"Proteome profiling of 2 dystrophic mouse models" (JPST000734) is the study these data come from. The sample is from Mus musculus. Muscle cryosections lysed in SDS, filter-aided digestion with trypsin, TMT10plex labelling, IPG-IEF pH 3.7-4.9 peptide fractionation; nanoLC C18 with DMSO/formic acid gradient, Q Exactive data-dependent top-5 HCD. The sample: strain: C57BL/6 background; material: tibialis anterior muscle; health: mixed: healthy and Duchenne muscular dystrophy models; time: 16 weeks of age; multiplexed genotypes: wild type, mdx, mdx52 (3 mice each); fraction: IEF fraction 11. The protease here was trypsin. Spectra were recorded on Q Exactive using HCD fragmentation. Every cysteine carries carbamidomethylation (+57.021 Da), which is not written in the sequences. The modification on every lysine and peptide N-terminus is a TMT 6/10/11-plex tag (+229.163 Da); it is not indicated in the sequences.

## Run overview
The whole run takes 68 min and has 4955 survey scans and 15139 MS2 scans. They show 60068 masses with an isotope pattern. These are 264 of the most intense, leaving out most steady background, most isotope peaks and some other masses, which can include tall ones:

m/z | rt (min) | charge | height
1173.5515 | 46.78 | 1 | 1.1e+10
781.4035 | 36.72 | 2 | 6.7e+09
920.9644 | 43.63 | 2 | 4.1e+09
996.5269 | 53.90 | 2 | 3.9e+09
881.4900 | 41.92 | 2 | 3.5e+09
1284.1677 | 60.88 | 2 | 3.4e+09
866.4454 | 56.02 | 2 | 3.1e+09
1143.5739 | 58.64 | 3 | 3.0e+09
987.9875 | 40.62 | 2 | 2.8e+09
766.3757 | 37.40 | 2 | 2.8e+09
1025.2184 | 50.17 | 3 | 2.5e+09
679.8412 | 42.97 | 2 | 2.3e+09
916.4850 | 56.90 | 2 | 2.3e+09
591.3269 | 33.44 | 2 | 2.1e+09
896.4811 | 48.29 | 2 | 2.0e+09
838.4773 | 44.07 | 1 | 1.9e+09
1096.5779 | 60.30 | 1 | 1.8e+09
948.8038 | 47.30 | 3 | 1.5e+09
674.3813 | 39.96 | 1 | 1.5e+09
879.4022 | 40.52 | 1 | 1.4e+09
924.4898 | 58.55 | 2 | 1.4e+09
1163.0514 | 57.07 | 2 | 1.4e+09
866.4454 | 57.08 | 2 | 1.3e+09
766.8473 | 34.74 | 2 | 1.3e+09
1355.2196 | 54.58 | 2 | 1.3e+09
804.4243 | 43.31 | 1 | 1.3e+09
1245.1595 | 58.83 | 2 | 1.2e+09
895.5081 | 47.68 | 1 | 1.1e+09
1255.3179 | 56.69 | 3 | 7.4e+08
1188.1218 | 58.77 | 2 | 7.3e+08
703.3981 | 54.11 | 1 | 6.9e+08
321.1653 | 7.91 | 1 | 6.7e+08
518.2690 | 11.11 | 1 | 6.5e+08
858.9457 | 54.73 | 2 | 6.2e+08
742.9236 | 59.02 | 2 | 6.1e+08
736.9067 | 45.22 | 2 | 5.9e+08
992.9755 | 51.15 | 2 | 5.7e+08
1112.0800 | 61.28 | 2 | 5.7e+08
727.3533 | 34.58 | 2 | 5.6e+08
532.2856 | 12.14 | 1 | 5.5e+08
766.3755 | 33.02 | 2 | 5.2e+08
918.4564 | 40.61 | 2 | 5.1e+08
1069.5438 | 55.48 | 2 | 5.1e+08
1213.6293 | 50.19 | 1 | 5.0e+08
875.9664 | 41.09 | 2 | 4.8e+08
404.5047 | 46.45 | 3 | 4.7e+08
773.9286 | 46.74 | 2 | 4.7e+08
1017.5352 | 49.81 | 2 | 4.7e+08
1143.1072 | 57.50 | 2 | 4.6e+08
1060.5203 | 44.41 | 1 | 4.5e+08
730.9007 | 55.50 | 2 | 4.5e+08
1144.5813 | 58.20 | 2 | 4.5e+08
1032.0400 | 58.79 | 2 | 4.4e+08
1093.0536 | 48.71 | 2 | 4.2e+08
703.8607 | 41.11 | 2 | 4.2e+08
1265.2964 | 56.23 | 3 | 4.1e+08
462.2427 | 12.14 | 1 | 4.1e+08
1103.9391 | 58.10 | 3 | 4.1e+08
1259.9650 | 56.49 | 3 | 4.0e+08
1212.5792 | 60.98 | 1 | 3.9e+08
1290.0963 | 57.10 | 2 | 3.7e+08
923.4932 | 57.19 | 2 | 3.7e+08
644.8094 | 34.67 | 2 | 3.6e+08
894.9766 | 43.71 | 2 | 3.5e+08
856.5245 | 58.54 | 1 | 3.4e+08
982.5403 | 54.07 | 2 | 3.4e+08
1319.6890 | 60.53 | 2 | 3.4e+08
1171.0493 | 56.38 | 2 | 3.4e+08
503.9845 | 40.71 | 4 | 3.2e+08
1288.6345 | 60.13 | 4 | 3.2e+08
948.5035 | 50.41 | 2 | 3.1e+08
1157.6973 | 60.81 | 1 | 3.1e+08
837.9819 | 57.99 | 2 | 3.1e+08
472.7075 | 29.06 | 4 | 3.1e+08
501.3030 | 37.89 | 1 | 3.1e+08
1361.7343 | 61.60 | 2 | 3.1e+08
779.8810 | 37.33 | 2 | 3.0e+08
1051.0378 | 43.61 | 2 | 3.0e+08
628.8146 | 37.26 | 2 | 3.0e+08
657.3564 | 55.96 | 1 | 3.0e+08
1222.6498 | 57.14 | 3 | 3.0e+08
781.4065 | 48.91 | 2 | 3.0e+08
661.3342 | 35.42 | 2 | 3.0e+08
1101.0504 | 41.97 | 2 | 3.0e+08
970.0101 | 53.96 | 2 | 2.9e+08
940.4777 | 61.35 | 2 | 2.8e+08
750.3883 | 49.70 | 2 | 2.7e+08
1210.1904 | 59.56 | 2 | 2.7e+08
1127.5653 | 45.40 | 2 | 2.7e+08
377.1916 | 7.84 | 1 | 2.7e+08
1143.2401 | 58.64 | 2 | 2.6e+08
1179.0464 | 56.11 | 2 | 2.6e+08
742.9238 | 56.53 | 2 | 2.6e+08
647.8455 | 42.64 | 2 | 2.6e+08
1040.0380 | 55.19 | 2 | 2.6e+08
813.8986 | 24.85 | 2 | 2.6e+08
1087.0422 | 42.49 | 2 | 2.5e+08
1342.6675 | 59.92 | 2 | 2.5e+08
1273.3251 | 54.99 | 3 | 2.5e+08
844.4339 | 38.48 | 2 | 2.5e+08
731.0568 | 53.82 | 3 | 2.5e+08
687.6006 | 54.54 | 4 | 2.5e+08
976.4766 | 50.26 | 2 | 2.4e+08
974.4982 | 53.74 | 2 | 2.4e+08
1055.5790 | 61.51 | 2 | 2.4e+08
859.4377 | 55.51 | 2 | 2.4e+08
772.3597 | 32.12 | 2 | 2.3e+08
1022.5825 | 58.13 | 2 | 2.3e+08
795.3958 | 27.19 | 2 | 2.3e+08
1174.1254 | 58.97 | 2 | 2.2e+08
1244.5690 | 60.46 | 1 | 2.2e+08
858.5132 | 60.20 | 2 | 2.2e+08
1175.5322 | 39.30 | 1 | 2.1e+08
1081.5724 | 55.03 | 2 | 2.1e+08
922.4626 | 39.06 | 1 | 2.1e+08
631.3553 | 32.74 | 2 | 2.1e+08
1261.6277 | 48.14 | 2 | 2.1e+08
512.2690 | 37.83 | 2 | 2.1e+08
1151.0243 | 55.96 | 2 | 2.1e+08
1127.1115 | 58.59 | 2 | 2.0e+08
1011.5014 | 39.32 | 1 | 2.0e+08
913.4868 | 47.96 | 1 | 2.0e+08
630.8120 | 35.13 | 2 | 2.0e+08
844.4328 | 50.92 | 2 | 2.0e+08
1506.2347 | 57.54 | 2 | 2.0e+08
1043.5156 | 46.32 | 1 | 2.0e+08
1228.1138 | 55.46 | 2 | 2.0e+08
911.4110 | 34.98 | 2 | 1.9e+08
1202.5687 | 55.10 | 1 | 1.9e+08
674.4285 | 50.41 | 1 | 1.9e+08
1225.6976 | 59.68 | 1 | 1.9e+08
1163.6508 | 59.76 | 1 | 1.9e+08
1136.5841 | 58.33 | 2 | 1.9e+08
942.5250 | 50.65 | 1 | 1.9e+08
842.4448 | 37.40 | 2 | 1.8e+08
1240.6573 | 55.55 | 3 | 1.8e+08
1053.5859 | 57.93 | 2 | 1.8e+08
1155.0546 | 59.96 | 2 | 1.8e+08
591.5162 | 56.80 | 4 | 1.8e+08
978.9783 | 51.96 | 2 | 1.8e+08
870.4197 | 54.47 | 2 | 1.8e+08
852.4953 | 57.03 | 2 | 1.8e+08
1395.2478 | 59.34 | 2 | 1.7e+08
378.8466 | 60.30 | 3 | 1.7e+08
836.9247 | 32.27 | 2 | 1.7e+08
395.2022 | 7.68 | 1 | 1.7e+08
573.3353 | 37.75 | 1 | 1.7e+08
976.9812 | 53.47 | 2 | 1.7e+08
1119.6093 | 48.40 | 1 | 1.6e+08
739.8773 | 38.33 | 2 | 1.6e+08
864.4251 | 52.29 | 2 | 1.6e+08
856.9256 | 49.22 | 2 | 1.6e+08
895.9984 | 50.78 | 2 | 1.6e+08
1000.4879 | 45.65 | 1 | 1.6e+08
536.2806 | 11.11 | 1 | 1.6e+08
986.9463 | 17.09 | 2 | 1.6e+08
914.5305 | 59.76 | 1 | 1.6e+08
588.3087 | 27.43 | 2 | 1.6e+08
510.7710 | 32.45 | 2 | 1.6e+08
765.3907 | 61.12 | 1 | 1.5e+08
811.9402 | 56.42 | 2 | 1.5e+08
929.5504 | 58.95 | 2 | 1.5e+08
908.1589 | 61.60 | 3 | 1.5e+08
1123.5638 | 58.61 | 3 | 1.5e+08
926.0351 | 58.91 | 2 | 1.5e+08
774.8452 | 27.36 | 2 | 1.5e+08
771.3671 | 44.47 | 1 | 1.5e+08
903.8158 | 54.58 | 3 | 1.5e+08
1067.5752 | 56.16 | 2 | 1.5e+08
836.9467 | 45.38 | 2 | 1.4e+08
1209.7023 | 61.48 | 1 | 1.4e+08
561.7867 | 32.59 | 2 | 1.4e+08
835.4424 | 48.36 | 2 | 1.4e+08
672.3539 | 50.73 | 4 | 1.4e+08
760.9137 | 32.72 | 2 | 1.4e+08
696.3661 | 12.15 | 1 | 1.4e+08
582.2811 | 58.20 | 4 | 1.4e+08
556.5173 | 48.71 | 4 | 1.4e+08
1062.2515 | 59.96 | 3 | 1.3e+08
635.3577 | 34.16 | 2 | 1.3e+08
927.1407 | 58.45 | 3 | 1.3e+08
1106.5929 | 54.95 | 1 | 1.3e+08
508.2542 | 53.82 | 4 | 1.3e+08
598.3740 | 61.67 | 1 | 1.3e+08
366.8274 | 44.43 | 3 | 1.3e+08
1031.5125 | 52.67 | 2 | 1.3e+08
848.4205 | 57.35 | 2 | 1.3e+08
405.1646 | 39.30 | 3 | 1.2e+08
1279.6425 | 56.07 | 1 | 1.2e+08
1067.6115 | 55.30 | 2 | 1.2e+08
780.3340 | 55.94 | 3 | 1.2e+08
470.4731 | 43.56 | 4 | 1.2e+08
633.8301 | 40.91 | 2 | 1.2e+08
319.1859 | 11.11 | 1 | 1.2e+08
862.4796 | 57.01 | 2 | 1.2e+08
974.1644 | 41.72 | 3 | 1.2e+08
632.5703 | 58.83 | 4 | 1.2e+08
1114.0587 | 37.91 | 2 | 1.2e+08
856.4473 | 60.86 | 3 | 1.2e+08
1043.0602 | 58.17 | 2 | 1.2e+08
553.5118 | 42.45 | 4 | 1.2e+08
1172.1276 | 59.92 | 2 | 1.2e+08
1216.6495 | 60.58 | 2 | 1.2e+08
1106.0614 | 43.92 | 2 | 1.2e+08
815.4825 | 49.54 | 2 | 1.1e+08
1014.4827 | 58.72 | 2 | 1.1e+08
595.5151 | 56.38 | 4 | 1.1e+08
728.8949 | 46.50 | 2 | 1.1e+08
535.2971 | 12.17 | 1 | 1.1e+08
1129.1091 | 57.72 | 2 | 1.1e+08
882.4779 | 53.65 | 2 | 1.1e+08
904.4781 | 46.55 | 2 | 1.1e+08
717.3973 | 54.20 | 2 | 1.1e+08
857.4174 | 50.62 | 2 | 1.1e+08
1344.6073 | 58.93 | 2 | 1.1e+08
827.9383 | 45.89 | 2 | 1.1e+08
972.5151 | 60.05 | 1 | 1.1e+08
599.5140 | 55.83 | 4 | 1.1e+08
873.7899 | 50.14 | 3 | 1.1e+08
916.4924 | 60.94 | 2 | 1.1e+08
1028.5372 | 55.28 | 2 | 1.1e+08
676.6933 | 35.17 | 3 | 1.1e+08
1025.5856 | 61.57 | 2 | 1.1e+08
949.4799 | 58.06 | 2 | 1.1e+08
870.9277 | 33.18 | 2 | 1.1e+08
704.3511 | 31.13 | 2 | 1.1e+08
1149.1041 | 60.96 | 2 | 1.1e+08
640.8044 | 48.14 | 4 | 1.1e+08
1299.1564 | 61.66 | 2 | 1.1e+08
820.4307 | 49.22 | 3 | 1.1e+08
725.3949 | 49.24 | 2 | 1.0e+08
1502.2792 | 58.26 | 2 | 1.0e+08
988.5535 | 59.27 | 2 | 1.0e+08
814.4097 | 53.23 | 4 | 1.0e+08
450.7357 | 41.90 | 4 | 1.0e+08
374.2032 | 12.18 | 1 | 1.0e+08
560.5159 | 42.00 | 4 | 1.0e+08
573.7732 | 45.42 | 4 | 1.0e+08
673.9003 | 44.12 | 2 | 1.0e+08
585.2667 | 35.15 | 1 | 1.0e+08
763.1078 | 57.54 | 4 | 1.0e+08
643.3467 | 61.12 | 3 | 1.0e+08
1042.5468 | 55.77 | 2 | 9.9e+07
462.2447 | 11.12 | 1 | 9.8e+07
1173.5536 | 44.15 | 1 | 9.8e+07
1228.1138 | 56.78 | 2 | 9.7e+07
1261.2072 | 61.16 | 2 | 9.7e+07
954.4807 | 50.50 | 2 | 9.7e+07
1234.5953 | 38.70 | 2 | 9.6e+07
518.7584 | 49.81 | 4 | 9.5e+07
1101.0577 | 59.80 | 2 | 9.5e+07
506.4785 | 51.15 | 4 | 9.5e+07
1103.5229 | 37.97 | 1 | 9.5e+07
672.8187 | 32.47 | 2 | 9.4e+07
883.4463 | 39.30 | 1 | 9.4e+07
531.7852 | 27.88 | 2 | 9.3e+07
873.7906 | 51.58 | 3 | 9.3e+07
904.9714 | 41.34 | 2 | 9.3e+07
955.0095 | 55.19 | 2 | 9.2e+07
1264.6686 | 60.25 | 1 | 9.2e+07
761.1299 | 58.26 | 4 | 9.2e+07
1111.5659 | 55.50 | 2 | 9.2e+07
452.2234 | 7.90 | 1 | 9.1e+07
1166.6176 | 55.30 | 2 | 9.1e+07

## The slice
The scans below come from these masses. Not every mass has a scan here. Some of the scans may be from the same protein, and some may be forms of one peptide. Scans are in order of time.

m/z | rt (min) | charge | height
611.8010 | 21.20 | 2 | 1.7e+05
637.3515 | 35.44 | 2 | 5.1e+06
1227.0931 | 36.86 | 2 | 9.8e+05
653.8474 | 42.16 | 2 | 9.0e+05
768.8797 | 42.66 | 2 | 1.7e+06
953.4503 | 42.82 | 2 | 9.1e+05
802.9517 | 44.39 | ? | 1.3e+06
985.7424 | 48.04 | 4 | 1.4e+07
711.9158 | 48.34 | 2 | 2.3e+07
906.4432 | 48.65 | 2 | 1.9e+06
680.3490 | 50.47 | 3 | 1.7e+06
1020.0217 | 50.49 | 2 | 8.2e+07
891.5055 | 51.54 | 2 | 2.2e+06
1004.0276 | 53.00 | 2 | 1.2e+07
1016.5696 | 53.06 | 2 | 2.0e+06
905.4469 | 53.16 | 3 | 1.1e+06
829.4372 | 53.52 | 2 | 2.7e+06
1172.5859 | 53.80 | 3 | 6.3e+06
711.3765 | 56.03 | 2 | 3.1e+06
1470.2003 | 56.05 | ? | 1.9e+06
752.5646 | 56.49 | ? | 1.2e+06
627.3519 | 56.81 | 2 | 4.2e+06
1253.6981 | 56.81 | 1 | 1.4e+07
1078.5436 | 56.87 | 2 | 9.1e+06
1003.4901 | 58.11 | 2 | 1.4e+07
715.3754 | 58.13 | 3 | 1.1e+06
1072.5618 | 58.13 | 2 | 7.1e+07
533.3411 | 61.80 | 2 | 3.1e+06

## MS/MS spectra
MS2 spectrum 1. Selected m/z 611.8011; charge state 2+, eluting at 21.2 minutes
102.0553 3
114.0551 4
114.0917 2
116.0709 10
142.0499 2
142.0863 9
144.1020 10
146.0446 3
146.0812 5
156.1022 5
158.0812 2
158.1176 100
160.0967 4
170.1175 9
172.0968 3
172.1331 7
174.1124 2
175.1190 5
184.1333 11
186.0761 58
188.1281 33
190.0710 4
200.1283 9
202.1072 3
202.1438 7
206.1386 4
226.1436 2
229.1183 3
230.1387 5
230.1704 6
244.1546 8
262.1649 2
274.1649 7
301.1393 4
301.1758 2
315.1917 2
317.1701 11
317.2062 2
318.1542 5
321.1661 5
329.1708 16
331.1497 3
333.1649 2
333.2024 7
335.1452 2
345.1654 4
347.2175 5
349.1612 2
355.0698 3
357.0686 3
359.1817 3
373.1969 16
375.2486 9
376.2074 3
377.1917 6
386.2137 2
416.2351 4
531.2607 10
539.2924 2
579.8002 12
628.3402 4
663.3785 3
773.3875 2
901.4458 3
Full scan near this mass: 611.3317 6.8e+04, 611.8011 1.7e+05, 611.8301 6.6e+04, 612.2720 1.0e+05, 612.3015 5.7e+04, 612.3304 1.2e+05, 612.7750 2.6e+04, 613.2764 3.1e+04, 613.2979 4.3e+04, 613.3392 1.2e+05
Assignments: {"102.0553": "immonium E", "175.1190": "y1", "230.1704": "tag ion", "386.2137": "y3-CH4SO", "416.2351": "b2", "531.2607": "b3", "579.8002": "precursor-CH4SO 2+", "628.3402": "y5-CH4SO", "773.3875": "b5", "901.4458": "b6"}
Top hit: ADDIEQM(ox)R
Est. probability: 0.90
Other contenders: none found

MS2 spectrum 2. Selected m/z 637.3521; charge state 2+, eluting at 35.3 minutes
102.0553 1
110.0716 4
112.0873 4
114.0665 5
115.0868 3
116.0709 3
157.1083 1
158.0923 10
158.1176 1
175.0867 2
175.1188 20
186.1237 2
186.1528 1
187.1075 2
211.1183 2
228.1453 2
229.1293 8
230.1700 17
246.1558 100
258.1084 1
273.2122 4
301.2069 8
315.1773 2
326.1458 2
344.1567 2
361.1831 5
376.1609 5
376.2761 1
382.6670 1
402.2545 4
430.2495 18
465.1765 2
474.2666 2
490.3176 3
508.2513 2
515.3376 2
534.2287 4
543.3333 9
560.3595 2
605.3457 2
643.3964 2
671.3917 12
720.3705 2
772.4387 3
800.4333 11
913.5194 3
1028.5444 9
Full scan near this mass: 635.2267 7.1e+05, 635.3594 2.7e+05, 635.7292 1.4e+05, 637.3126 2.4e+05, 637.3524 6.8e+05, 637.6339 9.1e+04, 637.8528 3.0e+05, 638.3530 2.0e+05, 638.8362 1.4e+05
Assignments: {"102.0553": "immonium E", "112.0873": "immonium R-NH3", "157.1083": "y1-H2O", "158.0923": "y1-NH3", "175.1188": "y1", "228.1453": "y2-H2O", "229.1293": "y2-NH3", "230.1700": "tag ion", "246.1558": "y2", "258.1084": "QE internal", "273.2122": "a1", "301.2069": "b1", "344.1567": "y3-NH3", "361.1831": "y3", "402.2545": "a2", "430.2495": "b2", "474.2666": "y4", "515.3376": "a3", "543.3333": "b3", "643.3964": "a4", "671.3917": "b4", "772.4387": "a5", "800.4333": "b5", "913.5194": "b6", "1028.5444": "b7"}
Top hit: AELQELN(deam)AR
Est. probability: 0.99
Other contenders: none found

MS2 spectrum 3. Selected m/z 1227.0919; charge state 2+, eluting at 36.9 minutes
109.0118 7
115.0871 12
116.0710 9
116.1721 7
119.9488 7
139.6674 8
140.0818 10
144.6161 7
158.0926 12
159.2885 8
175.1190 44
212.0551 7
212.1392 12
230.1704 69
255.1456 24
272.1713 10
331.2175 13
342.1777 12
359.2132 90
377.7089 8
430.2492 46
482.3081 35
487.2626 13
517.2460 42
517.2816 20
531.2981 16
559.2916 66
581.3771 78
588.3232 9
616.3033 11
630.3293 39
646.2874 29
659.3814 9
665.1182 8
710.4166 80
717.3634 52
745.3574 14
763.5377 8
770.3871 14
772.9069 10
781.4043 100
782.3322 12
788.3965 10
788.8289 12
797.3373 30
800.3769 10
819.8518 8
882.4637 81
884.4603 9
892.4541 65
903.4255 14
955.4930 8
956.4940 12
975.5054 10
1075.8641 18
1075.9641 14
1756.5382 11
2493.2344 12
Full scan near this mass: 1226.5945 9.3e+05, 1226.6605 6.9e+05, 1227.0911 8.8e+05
Assignments: {"158.0926": "y1-NH3", "175.1190": "y1", "230.1704": "tag ion", "331.2175": "a1", "342.1777": "y3-NH3", "359.2132": "b1", "430.2492": "b2", "487.2626": "y4", "531.2981": "a3", "559.2916": "b3", "616.3033": "y5", "630.3293": "b4", "717.3634": "b5", "770.3871": "b6-H2O", "788.3965": "b6", "892.4541": "y7", "903.4255": "y18-NH3 2+"}
Top hit: EAEASATTAQAGGADYLEQPSR via the M+1 peak
Est. probability: 0.85
Other contenders: none of these (0.15)

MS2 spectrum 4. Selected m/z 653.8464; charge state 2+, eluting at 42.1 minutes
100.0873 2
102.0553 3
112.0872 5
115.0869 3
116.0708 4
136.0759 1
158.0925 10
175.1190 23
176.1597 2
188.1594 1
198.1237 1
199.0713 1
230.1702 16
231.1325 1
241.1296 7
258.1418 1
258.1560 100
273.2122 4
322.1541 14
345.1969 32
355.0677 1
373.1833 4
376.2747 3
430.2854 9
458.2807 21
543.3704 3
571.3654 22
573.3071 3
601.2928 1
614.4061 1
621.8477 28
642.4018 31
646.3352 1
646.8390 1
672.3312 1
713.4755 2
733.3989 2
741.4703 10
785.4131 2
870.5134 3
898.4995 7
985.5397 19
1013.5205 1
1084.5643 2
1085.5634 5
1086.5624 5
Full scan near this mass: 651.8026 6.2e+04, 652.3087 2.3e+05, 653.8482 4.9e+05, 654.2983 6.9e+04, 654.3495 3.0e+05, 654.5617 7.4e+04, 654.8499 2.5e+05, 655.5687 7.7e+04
Assignments: {"102.0553": "immonium E", "112.0872": "immonium R-NH3", "158.0925": "y1-NH3", "175.1190": "y1", "230.1702": "tag ion", "258.1560": "y2-CH4SO", "322.1541": "y2", "345.1969": "b1", "373.1833": "y3-CH4SO", "430.2854": "a2", "458.2807": "b2", "543.3704": "a3", "571.3654": "b3", "601.2928": "y5-CH4SO", "614.4061": "a4", "621.8477": "precursor-CH4SO 2+", "642.4018": "b4", "672.3312": "y6-CH4SO", "713.4755": "a5", "741.4703": "b5", "785.4131": "y7-CH4SO", "870.5134": "b6", "898.4995": "y8-CH4SO", "985.5397": "b7"}
Top hit: DILAVEDM(ox)R
Est. probability: 0.99
Other contenders: none found

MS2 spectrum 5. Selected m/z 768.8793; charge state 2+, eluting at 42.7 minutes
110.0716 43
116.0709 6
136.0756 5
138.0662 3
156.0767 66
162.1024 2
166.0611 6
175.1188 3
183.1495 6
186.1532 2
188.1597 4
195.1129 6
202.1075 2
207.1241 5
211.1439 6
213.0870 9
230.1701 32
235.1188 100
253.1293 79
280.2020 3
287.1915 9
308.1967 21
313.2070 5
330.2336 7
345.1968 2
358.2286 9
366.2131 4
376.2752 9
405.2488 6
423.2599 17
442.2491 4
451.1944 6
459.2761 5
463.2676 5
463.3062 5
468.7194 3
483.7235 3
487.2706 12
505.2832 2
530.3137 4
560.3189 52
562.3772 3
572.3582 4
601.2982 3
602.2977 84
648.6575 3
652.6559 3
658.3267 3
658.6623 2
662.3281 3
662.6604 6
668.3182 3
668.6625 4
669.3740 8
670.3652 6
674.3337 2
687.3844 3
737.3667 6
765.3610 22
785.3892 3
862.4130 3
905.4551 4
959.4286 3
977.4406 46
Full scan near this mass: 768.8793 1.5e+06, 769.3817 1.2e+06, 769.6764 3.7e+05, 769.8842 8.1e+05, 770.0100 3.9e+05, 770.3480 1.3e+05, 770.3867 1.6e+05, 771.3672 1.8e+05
Assignments: {"110.0716": "immonium H", "136.0756": "immonium Y", "138.0662": "y1-H2O", "156.0767": "y1", "183.1495": "PL-CO internal", "195.1129": "PP internal", "211.1439": "PL internal", "213.0870": "PD internal", "230.1701": "tag ion", "235.1188": "y2-H2O", "253.1293": "y2", "287.1915": "b1", "308.1967": "PPL internal", "330.2336": "a2", "358.2286": "b2", "366.2131": "y3", "405.2488": "PPLP internal", "459.2761": "a3", "463.2676": "y4", "487.2706": "b3", "560.3189": "y5", "602.2977": "b4", "737.3667": "a5", "765.3610": "b5", "862.4130": "b6", "959.4286": "b7-H2O", "977.4406": "b7"}
Top hit: GAEDYPDPPLPH
Est. probability: 0.99
Other contenders: none found

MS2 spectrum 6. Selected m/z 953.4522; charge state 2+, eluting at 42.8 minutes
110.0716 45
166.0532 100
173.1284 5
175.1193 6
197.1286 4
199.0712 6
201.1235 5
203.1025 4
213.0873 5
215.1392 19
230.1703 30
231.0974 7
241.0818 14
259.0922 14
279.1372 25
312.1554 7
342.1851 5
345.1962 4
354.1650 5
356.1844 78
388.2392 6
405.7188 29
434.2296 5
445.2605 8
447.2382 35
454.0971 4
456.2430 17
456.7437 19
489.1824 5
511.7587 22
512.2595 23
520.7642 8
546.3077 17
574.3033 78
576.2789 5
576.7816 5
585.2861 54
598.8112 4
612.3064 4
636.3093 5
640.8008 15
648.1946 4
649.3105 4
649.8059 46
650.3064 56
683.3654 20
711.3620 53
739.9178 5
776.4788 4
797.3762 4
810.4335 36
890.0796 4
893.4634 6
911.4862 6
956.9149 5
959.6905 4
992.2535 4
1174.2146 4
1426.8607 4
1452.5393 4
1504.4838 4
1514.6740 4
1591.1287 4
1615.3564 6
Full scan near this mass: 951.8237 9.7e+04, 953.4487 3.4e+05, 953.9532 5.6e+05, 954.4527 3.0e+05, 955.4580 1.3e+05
Assignments: {"110.0716": "immonium H", "166.0532": "y1", "173.1284": "VT-CO internal", "201.1235": "VT internal", "203.1025": "TE-CO internal", "213.0873": "TE-H2O internal", "215.1392": "y2-CH4SO", "230.1703": "tag ion", "231.0974": "TE internal", "241.0818": "EE-H2O internal", "259.0922": "EE internal", "279.1372": "y2", "388.2392": "b2", "445.2605": "b3", "447.2382": "b7-H2O 2+", "456.2430": "b7 2+", "456.7437": "b7 2+ 13C", "489.1824": "TEEE internal", "511.7587": "b8-H2O 2+", "512.2595": "b8-H2O 2+ 13C", "520.7642": "b8 2+", "546.3077": "a4", "574.3033": "b4", "576.2789": "b9-H2O 2+", "576.7816": "b9-H2O 2+ 13C", "585.2861": "b9 2+", "640.8008": "b10-H2O 2+", "649.8059": "b10 2+", "650.3064": "b10 2+ 13C", "683.3654": "a5", "711.3620": "b5", "810.4335": "b6", "893.4634": "b7-H2O", "911.4862": "b7"}
Top hit: ASGEHVTEEEIESLM(ox)
Est. probability: 0.99
Other contenders: none found

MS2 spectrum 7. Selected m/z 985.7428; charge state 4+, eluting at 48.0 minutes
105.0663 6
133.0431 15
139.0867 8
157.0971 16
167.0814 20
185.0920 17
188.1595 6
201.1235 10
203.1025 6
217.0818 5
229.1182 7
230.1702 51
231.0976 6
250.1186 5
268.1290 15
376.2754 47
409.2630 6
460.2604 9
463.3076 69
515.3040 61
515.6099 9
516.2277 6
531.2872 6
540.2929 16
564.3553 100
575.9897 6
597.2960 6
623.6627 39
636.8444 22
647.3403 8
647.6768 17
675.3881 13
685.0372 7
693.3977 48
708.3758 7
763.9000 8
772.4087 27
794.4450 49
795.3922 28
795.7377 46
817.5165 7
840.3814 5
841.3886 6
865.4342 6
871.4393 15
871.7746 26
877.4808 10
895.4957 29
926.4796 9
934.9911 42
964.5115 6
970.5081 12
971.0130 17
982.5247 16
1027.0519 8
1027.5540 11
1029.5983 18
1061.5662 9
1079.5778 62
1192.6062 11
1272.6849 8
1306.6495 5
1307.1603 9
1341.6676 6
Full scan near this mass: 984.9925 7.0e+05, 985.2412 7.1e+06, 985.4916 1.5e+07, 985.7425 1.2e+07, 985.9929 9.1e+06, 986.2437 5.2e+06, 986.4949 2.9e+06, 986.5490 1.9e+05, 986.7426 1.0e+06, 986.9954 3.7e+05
Assignments: {"133.0431": "immonium C(cam)", "157.0971": "PS-CO internal", "167.0814": "PS-H2O internal", "185.0920": "PS internal", "201.1235": "LS internal", "203.1025": "TT internal", "217.0818": "SE internal", "229.1182": "ID internal", "230.1702": "tag ion", "231.0976": "TE internal", "376.2754": "y1", "409.2630": "b3 2+", "460.2604": "b2", "463.3076": "y2", "515.3040": "b5 2+", "516.2277": "PSTTE internal", "531.2872": "y8-H2O 2+", "540.2929": "y8 2+", "564.3553": "y3", "623.6627": "b12 3+", "636.8444": "b7 2+", "647.3403": "b13 3+", "647.6768": "b13 3+ 13C", "675.3881": "y4-H2O", "685.0372": "b14 3+", "693.3977": "y4", "763.9000": "b9-NH3 2+", "772.4087": "b9 2+", "794.4450": "y5", "817.5165": "b3", "871.4393": "b19 3+", "871.7746": "b19 3+ 13C", "877.4808": "b11 2+", "895.4957": "y6", "926.4796": "b12-NH3 2+", "934.9911": "b12 2+", "964.5115": "y7-H2O", "970.5081": "b13 2+", "971.0130": "b13 2+ 13C", "982.5247": "y7", "1027.0519": "b14 2+", "1027.5540": "b14 2+ 13C", "1029.5983": "b5", "1061.5662": "y8-H2O", "1079.5778": "y8", "1192.6062": "b17 2+", "1272.6849": "b7", "1306.6495": "b19 2+", "1307.1603": "b19 2+ 13C", "1341.6676": "b20-NH3 2+"}
Top hit: TEKPDQDRDPIDALSEDLDSCPSTTETSK via the M+2 peak
Est. probability: 0.99
Other contenders: none found

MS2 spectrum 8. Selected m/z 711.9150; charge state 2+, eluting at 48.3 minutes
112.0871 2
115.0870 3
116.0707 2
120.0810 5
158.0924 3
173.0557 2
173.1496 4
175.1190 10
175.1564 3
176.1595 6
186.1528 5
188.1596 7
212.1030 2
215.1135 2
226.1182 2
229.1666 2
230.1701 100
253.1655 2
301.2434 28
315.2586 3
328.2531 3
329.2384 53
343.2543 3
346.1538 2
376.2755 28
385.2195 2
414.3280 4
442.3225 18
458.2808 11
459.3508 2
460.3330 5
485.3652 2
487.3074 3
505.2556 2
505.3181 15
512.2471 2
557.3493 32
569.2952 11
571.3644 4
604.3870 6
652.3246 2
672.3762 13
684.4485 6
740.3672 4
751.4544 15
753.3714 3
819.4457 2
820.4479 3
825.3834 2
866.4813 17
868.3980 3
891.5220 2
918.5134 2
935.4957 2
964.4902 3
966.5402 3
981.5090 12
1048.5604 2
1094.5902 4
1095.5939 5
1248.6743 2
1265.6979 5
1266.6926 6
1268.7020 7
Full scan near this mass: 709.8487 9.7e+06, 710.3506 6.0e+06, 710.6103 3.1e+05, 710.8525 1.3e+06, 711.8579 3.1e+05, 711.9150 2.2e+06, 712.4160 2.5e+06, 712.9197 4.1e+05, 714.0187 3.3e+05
Assignments: {"120.0810": "immonium F", "230.1701": "tag ion", "301.2434": "a1", "329.2384": "b1", "376.2755": "y1", "414.3280": "a2", "442.3225": "b2", "487.3074": "y2-H2O", "505.3181": "y2", "557.3493": "b3", "604.3870": "y3", "672.3762": "b4", "751.4544": "y4", "819.4457": "b5", "820.4479": "b5 13C", "866.4813": "y5", "918.5134": "b6", "964.4902": "y6-NH3", "981.5090": "y6", "1094.5902": "y7", "1095.5939": "y7 13C"}
Top hit: VIN(deam)DFVEK
Est. probability: 0.99
Other contenders: none found

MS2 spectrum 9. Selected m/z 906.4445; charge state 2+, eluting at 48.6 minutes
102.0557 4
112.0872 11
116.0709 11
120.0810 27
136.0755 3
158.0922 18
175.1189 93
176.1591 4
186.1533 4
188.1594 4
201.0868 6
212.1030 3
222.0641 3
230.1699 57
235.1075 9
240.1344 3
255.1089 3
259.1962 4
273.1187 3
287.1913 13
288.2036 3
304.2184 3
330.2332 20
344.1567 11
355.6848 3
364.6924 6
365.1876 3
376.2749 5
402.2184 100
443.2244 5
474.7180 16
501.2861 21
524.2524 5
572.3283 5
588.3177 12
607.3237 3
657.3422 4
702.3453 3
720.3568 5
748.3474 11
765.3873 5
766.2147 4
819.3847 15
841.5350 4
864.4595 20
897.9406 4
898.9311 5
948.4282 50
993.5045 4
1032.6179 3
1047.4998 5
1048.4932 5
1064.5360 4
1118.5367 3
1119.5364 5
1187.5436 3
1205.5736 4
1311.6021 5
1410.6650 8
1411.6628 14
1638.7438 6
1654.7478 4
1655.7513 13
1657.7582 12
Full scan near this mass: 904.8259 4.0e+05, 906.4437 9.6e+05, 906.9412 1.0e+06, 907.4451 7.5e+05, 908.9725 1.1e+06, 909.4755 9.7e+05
Assignments: {"102.0557": "immonium E", "112.0872": "immonium R-NH3", "120.0810": "immonium F", "158.0922": "y1-NH3", "175.1189": "y1", "201.0868": "AE internal", "230.1699": "tag ion", "235.1075": "SF internal", "259.1962": "a1", "273.1187": "y2-NH3", "287.1913": "b1", "344.1567": "y3-NH3", "402.2184": "b2", "443.2244": "y4-NH3", "501.2861": "b3", "524.2524": "y10-NH3 2+", "588.3177": "b4", "607.3237": "y5", "720.3568": "a5", "748.3474": "b5", "765.3873": "y7", "819.3847": "b6", "864.4595": "y8", "948.4282": "b7", "993.5045": "y9", "1047.4998": "b8", "1064.5360": "y10", "1118.5367": "b9", "1187.5436": "b10-H2O", "1205.5736": "b10", "1311.6021": "y12", "1410.6650": "y13"}
Top hit: GDVSCAEVASFVADR
Est. probability: 0.99
Other contenders: none found

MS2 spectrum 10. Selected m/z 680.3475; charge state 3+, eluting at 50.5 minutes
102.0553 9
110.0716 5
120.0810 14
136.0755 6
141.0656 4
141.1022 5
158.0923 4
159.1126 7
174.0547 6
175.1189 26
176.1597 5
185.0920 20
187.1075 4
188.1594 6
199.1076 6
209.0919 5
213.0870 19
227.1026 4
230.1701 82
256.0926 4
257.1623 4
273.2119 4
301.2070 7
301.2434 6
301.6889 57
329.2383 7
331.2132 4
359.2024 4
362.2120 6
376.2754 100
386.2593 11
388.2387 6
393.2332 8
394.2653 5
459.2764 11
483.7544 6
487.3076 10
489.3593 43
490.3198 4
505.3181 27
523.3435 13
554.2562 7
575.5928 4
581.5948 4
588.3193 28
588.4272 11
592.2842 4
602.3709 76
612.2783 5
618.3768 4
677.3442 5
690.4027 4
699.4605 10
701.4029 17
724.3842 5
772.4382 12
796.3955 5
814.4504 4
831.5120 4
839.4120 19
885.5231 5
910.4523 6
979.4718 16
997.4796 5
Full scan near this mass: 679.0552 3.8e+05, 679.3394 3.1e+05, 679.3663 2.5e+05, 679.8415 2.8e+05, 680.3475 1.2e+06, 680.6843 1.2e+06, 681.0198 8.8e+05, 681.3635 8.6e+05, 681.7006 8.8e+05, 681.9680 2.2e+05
Assignments: {"102.0553": "immonium E", "136.0755": "immonium Y", "159.1126": "SV-CO internal", "185.0920": "PD-CO internal", "187.1075": "SV internal", "199.1076": "EP-CO internal", "209.0919": "EP-H2O internal", "213.0870": "PD internal", "227.1026": "EP internal", "230.1701": "tag ion", "301.6889": "y3 2+", "359.2024": "y4 2+", "376.2754": "y1", "393.2332": "b1", "487.3076": "y2-H2O", "505.3181": "y2", "602.3709": "y3", "724.3842": "b3", "814.4504": "y5", "839.4120": "b4", "910.4523": "b5", "979.4718": "b6-H2O", "997.4796": "b6"}
Top hit: YLW(diox)DASVEPDPEK
Est. probability: 0.90
Other contenders: none found

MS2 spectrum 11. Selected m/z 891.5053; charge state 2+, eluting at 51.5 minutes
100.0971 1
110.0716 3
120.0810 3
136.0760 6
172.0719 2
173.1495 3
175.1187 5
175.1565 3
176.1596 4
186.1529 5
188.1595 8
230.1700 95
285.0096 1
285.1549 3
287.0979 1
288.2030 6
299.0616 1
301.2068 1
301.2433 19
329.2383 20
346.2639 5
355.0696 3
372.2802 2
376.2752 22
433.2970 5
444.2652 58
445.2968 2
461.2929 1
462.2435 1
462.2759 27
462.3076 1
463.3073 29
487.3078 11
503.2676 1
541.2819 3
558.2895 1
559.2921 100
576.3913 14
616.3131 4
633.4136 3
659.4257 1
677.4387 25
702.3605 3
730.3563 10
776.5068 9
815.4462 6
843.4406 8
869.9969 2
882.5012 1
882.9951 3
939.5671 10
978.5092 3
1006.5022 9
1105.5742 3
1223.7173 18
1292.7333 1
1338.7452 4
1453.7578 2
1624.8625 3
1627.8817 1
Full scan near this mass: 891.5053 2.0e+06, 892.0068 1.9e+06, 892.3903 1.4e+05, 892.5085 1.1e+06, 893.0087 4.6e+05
Assignments: {"136.0760": "immonium Y", "172.0719": "GN internal", "230.1700": "tag ion", "285.1549": "GNI internal", "287.0979": "N(deam)GN internal", "301.2433": "a1", "329.2383": "b1", "376.2752": "y1", "444.2652": "b2", "445.2968": "y2-H2O", "463.3073": "y2", "541.2819": "b3-H2O", "559.2921": "b3", "576.3913": "y3", "616.3131": "b4", "659.4257": "y4-H2O", "677.4387": "y4", "702.3605": "a5", "730.3563": "b5", "776.5068": "y5", "815.4462": "a6", "843.4406": "b6", "882.5012": "precursor-H2O 2+", "882.9951": "precursor-NH3 2+", "939.5671": "y6", "978.5092": "a7", "1006.5022": "b7", "1105.5742": "b8", "1223.7173": "y9", "1338.7452": "y10"}
Top hit: VDN(deam)GNIYVTLSK
Est. probability: 0.99
Other contenders: none found

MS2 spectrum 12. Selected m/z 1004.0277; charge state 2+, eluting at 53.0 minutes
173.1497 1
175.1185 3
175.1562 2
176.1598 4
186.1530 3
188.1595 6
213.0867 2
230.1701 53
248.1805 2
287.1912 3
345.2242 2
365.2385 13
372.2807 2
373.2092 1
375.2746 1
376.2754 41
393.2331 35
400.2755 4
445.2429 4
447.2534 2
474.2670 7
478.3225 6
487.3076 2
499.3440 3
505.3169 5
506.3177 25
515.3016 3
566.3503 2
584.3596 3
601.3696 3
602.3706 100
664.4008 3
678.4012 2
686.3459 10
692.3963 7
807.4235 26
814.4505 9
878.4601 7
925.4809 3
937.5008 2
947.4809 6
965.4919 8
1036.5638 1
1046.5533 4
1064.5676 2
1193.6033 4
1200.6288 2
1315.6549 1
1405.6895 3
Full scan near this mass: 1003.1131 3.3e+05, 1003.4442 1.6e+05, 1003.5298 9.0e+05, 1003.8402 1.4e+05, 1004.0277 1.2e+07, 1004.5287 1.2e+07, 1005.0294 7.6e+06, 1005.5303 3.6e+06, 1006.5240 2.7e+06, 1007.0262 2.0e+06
Relative to scan 10, the neutral mass is about 31.98 Da lighter. Shared peaks include that scan's b1, y1, y2, y3 and y5. Moved by the same mass: scan 10's b3 to 692.3963, b4 to 807.4235, b5 to 878.4601, b6 to 965.4919.
Assignments: {"213.0867": "PD internal", "230.1701": "tag ion", "365.2385": "a1", "376.2754": "y1", "393.2331": "b1", "478.3225": "a2", "487.3076": "y2-H2O", "505.3169": "y2", "506.3177": "b2", "584.3596": "y3-H2O", "602.3706": "y3", "664.4008": "a3", "692.3963": "b3", "807.4235": "b4", "814.4505": "y5", "878.4601": "b5", "925.4809": "y6-H2O", "937.5008": "a6", "947.4809": "b6-H2O", "965.4919": "b6", "1036.5638": "a7", "1046.5533": "b7-H2O", "1064.5676": "b7", "1193.6033": "b8", "1200.6288": "y9", "1315.6549": "y10", "1405.6895": "b10"}
Top hit: YLWDASVEPDPEK
Est. probability: 0.99
Other contenders: none found

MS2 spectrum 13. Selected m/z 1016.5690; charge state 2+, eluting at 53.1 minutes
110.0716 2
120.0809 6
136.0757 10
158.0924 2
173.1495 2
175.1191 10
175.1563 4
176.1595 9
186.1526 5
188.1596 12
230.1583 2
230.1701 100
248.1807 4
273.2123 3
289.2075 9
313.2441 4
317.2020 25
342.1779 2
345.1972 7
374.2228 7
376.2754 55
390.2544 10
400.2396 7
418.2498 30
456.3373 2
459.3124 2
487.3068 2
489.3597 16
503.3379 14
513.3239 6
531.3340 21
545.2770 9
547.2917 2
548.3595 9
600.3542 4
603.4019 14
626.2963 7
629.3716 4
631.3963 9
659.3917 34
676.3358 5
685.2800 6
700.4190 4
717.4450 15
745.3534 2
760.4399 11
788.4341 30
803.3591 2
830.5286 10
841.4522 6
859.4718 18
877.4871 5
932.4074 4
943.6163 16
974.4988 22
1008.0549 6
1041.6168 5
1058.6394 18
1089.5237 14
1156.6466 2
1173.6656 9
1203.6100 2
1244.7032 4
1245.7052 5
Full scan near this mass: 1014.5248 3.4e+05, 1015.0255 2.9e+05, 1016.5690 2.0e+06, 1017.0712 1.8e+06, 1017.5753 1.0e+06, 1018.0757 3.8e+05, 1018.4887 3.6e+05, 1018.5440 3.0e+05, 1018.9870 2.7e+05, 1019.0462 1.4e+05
Assignments: {"230.1701": "tag ion", "289.2075": "a1", "317.2020": "b1", "342.1779": "LNN internal", "376.2754": "y1", "390.2544": "a2", "400.2396": "b2-H2O", "418.2498": "b2", "489.3597": "y2", "503.3379": "a3", "513.3239": "b3-H2O", "531.3340": "b3", "603.4019": "y3", "631.3963": "a4", "659.3917": "b4", "700.4190": "y4-NH3", "717.4450": "y4", "760.4399": "a5", "788.4341": "b5", "830.5286": "y5", "859.4718": "b6", "943.6163": "y6", "974.4988": "b7", "1008.0549": "precursor-NH3 2+", "1041.6168": "y7-NH3", "1058.6394": "y7", "1089.5237": "b8", "1156.6466": "y8-NH3", "1173.6656": "y8", "1244.7032": "y9", "1245.7052": "y9 13C"}
Top hit: STLQEAN(deam)DILNNLK
Est. probability: 0.99
Other contenders: none found

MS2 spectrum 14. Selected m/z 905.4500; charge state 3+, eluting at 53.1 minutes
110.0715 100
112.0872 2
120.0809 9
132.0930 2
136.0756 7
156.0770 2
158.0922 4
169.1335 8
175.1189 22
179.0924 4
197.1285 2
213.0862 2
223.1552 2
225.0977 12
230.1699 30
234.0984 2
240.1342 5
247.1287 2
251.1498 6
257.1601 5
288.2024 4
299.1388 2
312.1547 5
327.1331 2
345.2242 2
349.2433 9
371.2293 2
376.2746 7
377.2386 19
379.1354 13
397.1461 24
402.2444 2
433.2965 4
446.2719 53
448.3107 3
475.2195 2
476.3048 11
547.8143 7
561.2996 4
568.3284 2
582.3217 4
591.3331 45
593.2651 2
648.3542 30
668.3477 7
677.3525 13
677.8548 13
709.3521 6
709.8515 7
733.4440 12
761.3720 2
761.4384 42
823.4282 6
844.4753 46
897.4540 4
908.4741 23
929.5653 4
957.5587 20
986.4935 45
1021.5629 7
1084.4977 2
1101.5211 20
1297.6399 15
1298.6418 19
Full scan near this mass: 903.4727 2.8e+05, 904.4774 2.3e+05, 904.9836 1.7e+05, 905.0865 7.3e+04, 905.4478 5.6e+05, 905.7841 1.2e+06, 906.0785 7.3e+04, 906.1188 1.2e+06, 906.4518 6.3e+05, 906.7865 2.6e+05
Assignments: {"110.0715": "immonium H", "112.0872": "immonium R-NH3", "120.0809": "immonium F", "136.0756": "immonium Y", "158.0922": "y1-NH3", "169.1335": "PV-CO internal", "175.1189": "y1", "197.1285": "PV internal", "213.0862": "DP internal", "223.1552": "IH-CO internal", "225.0977": "HS internal", "230.1699": "tag ion", "251.1498": "IH internal", "257.1601": "y2-NH3", "299.1388": "YY-CO internal", "312.1547": "DPV internal", "327.1331": "YY internal", "345.2242": "y3", "349.2433": "a1", "377.2386": "b1", "397.1461": "HSGD internal", "446.2719": "y4", "448.3107": "a2", "475.2195": "PVN(deam)Y internal", "476.3048": "b2", "561.2996": "y5", "591.3331": "b3", "648.3542": "b4", "709.3521": "b11 2+", "709.8515": "b11 2+ 13C", "733.4440": "a5", "761.4384": "b5", "823.4282": "y7", "844.4753": "b6-CH4SO", "908.4741": "b6", "957.5587": "b7-CH4SO", "986.4935": "y8", "1021.5629": "b7", "1084.4977": "y9-NH3", "1101.5211": "y9", "1297.6399": "y11", "1298.6418": "y11 13C"}
Top hit: FVDGLM(ox)IHSGDPVN(deam)YYVDTAVR
Est. probability: 0.99
Other contenders: none found

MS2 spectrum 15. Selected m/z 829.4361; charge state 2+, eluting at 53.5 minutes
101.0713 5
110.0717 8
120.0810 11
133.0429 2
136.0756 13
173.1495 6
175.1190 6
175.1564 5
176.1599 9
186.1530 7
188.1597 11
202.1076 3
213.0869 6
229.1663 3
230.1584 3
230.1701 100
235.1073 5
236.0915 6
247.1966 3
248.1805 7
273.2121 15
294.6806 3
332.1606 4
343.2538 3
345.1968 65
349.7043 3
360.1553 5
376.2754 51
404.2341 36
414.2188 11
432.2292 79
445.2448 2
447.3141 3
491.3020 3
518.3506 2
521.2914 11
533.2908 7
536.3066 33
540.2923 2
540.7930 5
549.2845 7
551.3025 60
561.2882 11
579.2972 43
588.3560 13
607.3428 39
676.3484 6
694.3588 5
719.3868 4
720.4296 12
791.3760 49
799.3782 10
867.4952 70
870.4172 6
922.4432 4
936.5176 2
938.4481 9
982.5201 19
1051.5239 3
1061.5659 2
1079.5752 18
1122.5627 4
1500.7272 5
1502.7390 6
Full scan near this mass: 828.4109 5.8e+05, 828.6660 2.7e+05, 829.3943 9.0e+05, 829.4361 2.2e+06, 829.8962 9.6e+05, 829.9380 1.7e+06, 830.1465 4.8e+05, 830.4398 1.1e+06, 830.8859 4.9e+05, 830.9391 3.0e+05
Assignments: {"120.0810": "immonium F", "133.0429": "immonium C(cam)", "213.0869": "PN(deam) internal", "230.1701": "tag ion", "235.1073": "SF internal", "332.1606": "SFP internal", "345.1968": "b1", "360.1553": "FPN(deam) internal", "376.2754": "y1", "404.2341": "a2", "414.2188": "b2-H2O", "432.2292": "b2", "536.3066": "y2", "540.2923": "y7 2+", "551.3025": "a3", "561.2882": "b3-H2O", "579.2972": "b3", "607.3428": "y3", "676.3484": "b4", "720.4296": "y4", "791.3760": "b5", "867.4952": "y5", "938.4481": "b6", "982.5201": "y6", "1051.5239": "b7", "1079.5752": "y7", "1122.5627": "b8"}
Top hit: DSFPN(deam)FLACK
Est. probability: 0.99
Other contenders: none found

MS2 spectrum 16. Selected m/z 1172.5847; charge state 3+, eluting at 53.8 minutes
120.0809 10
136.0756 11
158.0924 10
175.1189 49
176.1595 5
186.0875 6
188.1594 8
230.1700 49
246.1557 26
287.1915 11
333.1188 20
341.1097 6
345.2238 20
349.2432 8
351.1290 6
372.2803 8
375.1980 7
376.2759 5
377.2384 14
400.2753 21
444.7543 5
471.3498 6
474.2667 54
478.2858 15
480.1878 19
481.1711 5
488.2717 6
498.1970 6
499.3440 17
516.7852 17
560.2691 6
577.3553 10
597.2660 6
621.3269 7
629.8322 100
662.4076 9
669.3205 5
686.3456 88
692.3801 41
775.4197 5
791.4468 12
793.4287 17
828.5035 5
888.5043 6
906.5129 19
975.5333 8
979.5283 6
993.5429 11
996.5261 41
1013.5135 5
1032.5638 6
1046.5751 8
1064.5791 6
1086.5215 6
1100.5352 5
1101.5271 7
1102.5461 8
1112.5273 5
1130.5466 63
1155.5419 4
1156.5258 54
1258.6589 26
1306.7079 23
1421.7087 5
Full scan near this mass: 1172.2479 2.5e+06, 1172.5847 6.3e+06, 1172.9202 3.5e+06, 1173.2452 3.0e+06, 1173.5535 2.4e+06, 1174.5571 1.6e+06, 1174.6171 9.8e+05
Assignments: {"120.0809": "immonium F", "158.0924": "y1-NH3", "175.1189": "y1", "186.0875": "GQ internal", "230.1700": "tag ion", "246.1557": "y2", "349.2432": "a1", "375.1980": "y3", "377.2384": "b1", "478.2858": "b2", "488.2717": "y6 2+", "516.7852": "y7 2+", "577.3553": "b3", "629.8322": "y9 2+", "692.3801": "b4", "775.4197": "b5-H2O", "793.4287": "b5", "888.5043": "b6-H2O", "906.5129": "b6", "975.5333": "y6", "993.5429": "b7", "1032.5638": "y7", "1046.5751": "b8-H2O", "1064.5791": "b8", "1258.6589": "y9", "1421.7087": "b12"}
Top hit: FTVDTISAGQGDVM(ox)VFVEDPEGNKEEAR via the M+1 peak
Est. probability: 0.99
Other contenders: none found

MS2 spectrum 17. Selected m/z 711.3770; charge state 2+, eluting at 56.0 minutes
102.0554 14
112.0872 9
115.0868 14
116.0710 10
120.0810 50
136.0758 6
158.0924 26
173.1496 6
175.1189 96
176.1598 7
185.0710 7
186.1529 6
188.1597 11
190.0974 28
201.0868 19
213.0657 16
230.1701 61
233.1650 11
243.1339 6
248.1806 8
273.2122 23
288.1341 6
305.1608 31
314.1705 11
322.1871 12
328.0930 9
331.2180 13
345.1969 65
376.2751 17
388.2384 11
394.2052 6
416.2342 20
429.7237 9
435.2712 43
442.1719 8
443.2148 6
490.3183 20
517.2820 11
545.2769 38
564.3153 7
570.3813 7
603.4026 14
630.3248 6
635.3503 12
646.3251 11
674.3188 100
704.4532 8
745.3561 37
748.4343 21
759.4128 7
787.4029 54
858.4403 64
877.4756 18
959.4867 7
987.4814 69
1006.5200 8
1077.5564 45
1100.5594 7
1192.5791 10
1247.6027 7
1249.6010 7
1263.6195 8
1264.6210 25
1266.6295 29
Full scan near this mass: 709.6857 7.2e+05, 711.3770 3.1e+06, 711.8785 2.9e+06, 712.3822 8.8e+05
Assignments: {"102.0554": "immonium E", "112.0872": "immonium R-NH3", "120.0810": "immonium F", "158.0924": "y1-NH3", "175.1189": "y1", "201.0868": "AE internal", "230.1701": "tag ion", "243.1339": "EL internal", "305.1608": "y2-NH3", "314.1705": "ELA internal", "322.1871": "y2", "345.1969": "b1", "388.2384": "a2", "416.2342": "b2", "435.2712": "y3", "443.2148": "AEEL internal", "517.2820": "a3", "545.2769": "b3", "564.3153": "y4", "635.3503": "y5", "646.3251": "a4", "674.3188": "b4", "748.4343": "y6", "759.4128": "a5", "787.4029": "b5", "858.4403": "b6", "877.4756": "y7", "959.4867": "a7", "987.4814": "b7", "1006.5200": "y8", "1077.5564": "y9", "1100.5594": "b8"}
Top hit: DAEELAEIFR
Est. probability: 0.99
Other contenders: none found

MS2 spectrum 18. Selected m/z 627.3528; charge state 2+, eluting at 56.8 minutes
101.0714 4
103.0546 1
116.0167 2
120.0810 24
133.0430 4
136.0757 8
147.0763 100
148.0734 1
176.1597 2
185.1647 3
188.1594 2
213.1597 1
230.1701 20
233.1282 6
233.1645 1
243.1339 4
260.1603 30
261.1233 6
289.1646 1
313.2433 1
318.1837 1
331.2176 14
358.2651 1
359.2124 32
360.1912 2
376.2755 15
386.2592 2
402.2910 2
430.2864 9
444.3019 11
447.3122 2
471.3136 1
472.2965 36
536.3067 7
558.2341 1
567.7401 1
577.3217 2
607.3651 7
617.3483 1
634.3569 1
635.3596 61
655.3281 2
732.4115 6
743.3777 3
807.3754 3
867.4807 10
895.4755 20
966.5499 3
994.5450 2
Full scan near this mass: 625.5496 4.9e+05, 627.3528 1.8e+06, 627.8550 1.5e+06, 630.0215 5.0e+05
Assignments: {"101.0714": "immonium Q", "136.0757": "immonium Y", "147.0763": "y1", "185.1647": "VI-CO internal", "213.1597": "VI internal", "230.1701": "tag ion", "233.1282": "YP-CO internal", "243.1339": "y2-NH3", "260.1603": "y2", "261.1233": "YP internal", "331.2176": "a1", "359.2124": "b1", "360.1912": "PYV internal", "444.3019": "a2", "472.2965": "b2", "607.3651": "a3", "617.3483": "b3-H2O", "635.3596": "b3", "732.4115": "b4", "867.4807": "a5", "895.4755": "b5", "966.5499": "a6", "994.5450": "b6"}
Top hit: EIYPYVIQ
Est. probability: 0.99
Other contenders: none found

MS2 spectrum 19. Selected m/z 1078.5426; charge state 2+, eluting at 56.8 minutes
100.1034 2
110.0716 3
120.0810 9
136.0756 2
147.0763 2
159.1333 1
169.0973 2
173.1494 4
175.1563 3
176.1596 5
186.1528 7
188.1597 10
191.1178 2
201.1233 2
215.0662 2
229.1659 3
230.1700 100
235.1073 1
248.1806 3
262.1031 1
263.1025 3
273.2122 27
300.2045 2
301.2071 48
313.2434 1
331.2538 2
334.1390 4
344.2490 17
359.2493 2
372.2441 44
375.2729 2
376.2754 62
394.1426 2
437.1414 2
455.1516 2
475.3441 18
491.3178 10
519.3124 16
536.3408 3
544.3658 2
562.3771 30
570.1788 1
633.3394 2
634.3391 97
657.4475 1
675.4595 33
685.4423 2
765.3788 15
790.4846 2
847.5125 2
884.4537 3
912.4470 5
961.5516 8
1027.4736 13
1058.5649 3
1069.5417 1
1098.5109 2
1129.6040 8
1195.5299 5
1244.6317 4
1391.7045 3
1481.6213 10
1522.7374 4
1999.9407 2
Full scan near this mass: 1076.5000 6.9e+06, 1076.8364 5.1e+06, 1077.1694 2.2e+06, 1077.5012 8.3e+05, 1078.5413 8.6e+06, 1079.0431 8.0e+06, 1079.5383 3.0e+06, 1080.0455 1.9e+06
Assignments: {"120.0810": "immonium F", "201.1233": "IS internal", "230.1700": "tag ion", "235.1073": "FD-CO internal", "263.1025": "FD internal", "273.2122": "a1", "301.2071": "b1", "334.1390": "AFD internal", "344.2490": "a2", "359.2493": "y1-NH3", "372.2441": "b2", "376.2754": "y1", "394.1426": "FDM internal", "475.3441": "y2", "491.3178": "a3", "519.3124": "b3", "544.3658": "y3-H2O", "562.3771": "y3", "634.3391": "b4", "657.4475": "y4-H2O", "675.4595": "y4", "765.3788": "b5", "790.4846": "y5", "847.5125": "y6", "884.4537": "a6", "912.4470": "b6", "961.5516": "y8", "1027.4736": "b7", "1058.5649": "y9", "1069.5417": "precursor-H2O 2+", "1098.5109": "b8", "1129.6040": "y10", "1195.5299": "b9", "1244.6317": "y11", "1391.7045": "y12", "1481.6213": "b13", "1522.7374": "y13"}
Top hit: AAFDMFDAD(-h2o)GGGDISVK
Est. probability: 0.90
Other contenders: none found

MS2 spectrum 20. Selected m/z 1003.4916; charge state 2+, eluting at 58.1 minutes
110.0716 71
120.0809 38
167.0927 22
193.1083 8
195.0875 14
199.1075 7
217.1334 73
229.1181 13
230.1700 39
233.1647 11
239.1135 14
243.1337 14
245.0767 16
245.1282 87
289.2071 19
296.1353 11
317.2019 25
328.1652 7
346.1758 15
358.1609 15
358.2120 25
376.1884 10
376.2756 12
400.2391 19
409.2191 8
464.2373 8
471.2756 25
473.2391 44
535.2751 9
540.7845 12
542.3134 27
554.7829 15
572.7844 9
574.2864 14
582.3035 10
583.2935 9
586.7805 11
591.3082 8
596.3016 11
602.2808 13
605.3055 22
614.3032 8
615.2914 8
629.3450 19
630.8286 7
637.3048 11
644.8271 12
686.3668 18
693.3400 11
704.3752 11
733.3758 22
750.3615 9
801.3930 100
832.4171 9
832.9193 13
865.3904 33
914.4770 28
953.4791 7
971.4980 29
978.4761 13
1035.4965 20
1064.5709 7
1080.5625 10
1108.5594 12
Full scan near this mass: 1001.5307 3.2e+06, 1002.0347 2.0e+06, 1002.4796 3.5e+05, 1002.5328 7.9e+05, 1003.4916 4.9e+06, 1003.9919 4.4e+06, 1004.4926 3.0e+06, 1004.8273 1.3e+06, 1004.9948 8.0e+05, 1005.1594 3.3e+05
Assignments: {"110.0716": "immonium H", "120.0809": "immonium F", "230.1700": "tag ion", "243.1337": "y2-H2O", "289.2071": "a1", "296.1353": "GHT internal", "317.2019": "b1", "328.1652": "TPF-H2O internal", "346.1758": "TPF internal", "358.1609": "y3-H2O", "358.2120": "PFL internal", "376.1884": "FLD internal", "400.2391": "b2-CH4SO", "409.2191": "LGHT internal", "464.2373": "b2", "471.2756": "b3-CH4SO", "473.2391": "PFLD internal", "535.2751": "b3", "542.3134": "b4-CH4SO", "586.7805": "b10 2+", "602.2808": "PFLDE internal", "629.3450": "b5-CH4SO", "637.3048": "b11 2+", "686.3668": "b6-CH4SO", "693.3400": "b5", "733.3758": "y6", "750.3615": "b6", "801.3930": "b7-CH4SO", "865.3904": "b7", "914.4770": "b8-CH4SO", "953.4791": "y8-H2O", "971.4980": "b9-CH4SO", "978.4761": "b8", "1035.4965": "b9", "1108.5594": "b10-CH4SO"}
Top hit: SM(ox)AASGN(deam)LGHTPFLDEL
Est. probability: 0.99
Other contenders: none found

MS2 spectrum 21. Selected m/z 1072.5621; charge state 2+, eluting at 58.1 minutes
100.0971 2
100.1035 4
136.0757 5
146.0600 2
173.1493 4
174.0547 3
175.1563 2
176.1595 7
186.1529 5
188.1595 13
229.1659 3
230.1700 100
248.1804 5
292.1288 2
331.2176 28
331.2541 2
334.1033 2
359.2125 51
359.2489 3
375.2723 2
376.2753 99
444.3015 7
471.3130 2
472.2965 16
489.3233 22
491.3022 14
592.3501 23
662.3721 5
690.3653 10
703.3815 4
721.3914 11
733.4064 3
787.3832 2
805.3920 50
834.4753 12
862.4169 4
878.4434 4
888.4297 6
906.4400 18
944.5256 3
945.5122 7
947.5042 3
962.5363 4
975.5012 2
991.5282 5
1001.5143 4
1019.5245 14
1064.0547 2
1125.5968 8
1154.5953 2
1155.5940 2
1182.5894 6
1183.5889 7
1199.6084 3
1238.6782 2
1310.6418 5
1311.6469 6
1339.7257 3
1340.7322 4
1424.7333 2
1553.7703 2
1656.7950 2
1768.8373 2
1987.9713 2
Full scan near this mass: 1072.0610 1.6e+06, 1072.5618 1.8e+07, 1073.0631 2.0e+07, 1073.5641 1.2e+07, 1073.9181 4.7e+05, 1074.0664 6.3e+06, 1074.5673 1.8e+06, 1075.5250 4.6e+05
Assignments: {"136.0757": "immonium Y", "230.1700": "tag ion", "292.1288": "YQ internal", "331.2176": "a1", "334.1033": "W(diox)D internal", "359.2125": "b1", "359.2489": "y1-NH3", "376.2753": "y1", "444.3015": "a2", "472.2965": "b2", "491.3022": "y2", "592.3501": "y3", "662.3721": "a3", "690.3653": "b3", "703.3815": "y4-H2O", "721.3914": "y4", "787.3832": "b4-H2O", "805.3920": "b4", "834.4753": "y5", "878.4434": "a5", "888.4297": "b5-H2O", "906.4400": "b5", "944.5256": "y6-H2O", "945.5122": "y6-NH3", "962.5363": "y6", "991.5282": "a6", "1001.5143": "b6-H2O", "1019.5245": "b6", "1064.0547": "precursor-NH3 2+", "1125.5968": "y7", "1154.5953": "a7", "1155.5940": "a7 13C", "1182.5894": "b7", "1183.5889": "b7 13C", "1238.6782": "y8", "1310.6418": "b8", "1311.6469": "b8 13C", "1339.7257": "y9", "1340.7322": "y9 13C", "1768.8373": "b12"}
Top hit: ELW(diox)DTLYQLETDK
Est. probability: 0.90
Other contenders: none found

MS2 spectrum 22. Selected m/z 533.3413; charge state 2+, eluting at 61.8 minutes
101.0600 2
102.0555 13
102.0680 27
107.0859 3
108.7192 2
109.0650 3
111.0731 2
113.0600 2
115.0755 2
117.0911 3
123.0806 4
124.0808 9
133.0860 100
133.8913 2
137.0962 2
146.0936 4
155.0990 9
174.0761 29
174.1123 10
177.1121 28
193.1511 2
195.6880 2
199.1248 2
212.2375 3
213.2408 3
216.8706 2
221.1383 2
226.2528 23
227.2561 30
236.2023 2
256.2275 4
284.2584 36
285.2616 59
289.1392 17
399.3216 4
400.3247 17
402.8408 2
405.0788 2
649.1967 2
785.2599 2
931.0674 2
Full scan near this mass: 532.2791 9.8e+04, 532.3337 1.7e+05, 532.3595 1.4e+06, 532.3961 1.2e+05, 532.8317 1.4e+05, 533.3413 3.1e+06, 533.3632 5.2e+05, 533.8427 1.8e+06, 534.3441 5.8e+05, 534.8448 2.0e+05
Assignments: nothing assigned
Top hit: unknown

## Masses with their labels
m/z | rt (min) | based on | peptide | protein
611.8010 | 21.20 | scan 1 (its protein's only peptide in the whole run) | ADDIEQM(ox)R | Tbc1d9b (rests on one peptide)
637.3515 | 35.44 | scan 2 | AELQELN(deam)AR | Synm
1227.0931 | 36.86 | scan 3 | EAEASATTAQAGGADYLEQPSR via the M+1 peak | Usp25
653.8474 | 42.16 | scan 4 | DILAVEDM(ox)R | Usp25
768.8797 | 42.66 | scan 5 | GAEDYPDPPLPH | Sorbs2
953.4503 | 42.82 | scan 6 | ASGEHVTEEEIESLM(ox) | Tnnc2
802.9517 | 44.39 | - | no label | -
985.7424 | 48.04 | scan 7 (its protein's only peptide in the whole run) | TEKPDQDRDPIDALSEDLDSCPSTTETSK via the M+2 peak | Cast (rests on one peptide)
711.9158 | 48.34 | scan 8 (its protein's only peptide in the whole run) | VIN(deam)DFVEK | Serpina1a (or a close relative) (rests on one peptide)
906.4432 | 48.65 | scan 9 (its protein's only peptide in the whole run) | GDVSCAEVASFVADR | Sac3d1 (rests on one peptide)
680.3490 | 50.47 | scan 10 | YLW(diox)DASVEPDPEK | Ndufb7
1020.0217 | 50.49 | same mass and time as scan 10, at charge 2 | YLW(diox)DASVEPDPEK | Ndufb7
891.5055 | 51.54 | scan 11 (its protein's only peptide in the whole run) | VDN(deam)GNIYVTLSK | Rfesd (rests on one peptide)
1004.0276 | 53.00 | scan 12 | YLWDASVEPDPEK | Ndufb7
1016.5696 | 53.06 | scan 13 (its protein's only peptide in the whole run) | STLQEAN(deam)DILNNLK | Lamc1 (rests on one peptide)
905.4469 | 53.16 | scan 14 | FVDGLM(ox)IHSGDPVN(deam)YYVDTAVR | Rps3
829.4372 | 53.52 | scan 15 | DSFPN(deam)FLACK | Ndufb7
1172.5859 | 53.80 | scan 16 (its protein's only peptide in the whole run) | FTVDTISAGQGDVM(ox)VFVEDPEGNKEEAR via the M+1 peak | Flnb (rests on one peptide)
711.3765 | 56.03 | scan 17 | DAEELAEIFR | Tnnc2
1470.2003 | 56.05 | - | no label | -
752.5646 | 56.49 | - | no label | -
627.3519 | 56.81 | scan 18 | EIYPYVIQ | Cox5a
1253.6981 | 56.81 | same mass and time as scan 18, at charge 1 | EIYPYVIQ | Cox5a
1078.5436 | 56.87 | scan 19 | AAFDMFDAD(-h2o)GGGDISVK | Tnnc2
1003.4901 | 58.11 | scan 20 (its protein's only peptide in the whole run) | SM(ox)AASGN(deam)LGHTPFLDEL | Uqcrc2 (rests on one peptide)
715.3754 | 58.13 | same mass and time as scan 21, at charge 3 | ELW(diox)DTLYQLETDK | Tnnt3
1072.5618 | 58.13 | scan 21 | ELW(diox)DTLYQLETDK | Tnnt3
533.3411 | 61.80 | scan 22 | no label | -

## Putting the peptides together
- Scans 3 and 4: 2 peptides of Ubiquitin carboxyl-terminal hydrolase 25 (Usp25, P57080). These scans cover residues 725-746 and 978-986 of its 1055 residues.
- Scans 6, 17 and 19: 3 peptides of Troponin C, skeletal muscle (Tnnc2, P20801). These scans cover residues 22-38 and 112-136 of its 160 residues.
- Scans 10, 12 and 15: 2 peptides of NADH dehydrogenase [ubiquinone] 1 beta subcomplex subunit 7 (Ndufb7, Q9CR61). These scans cover residues 9-21 and 72-81 of its 137 residues.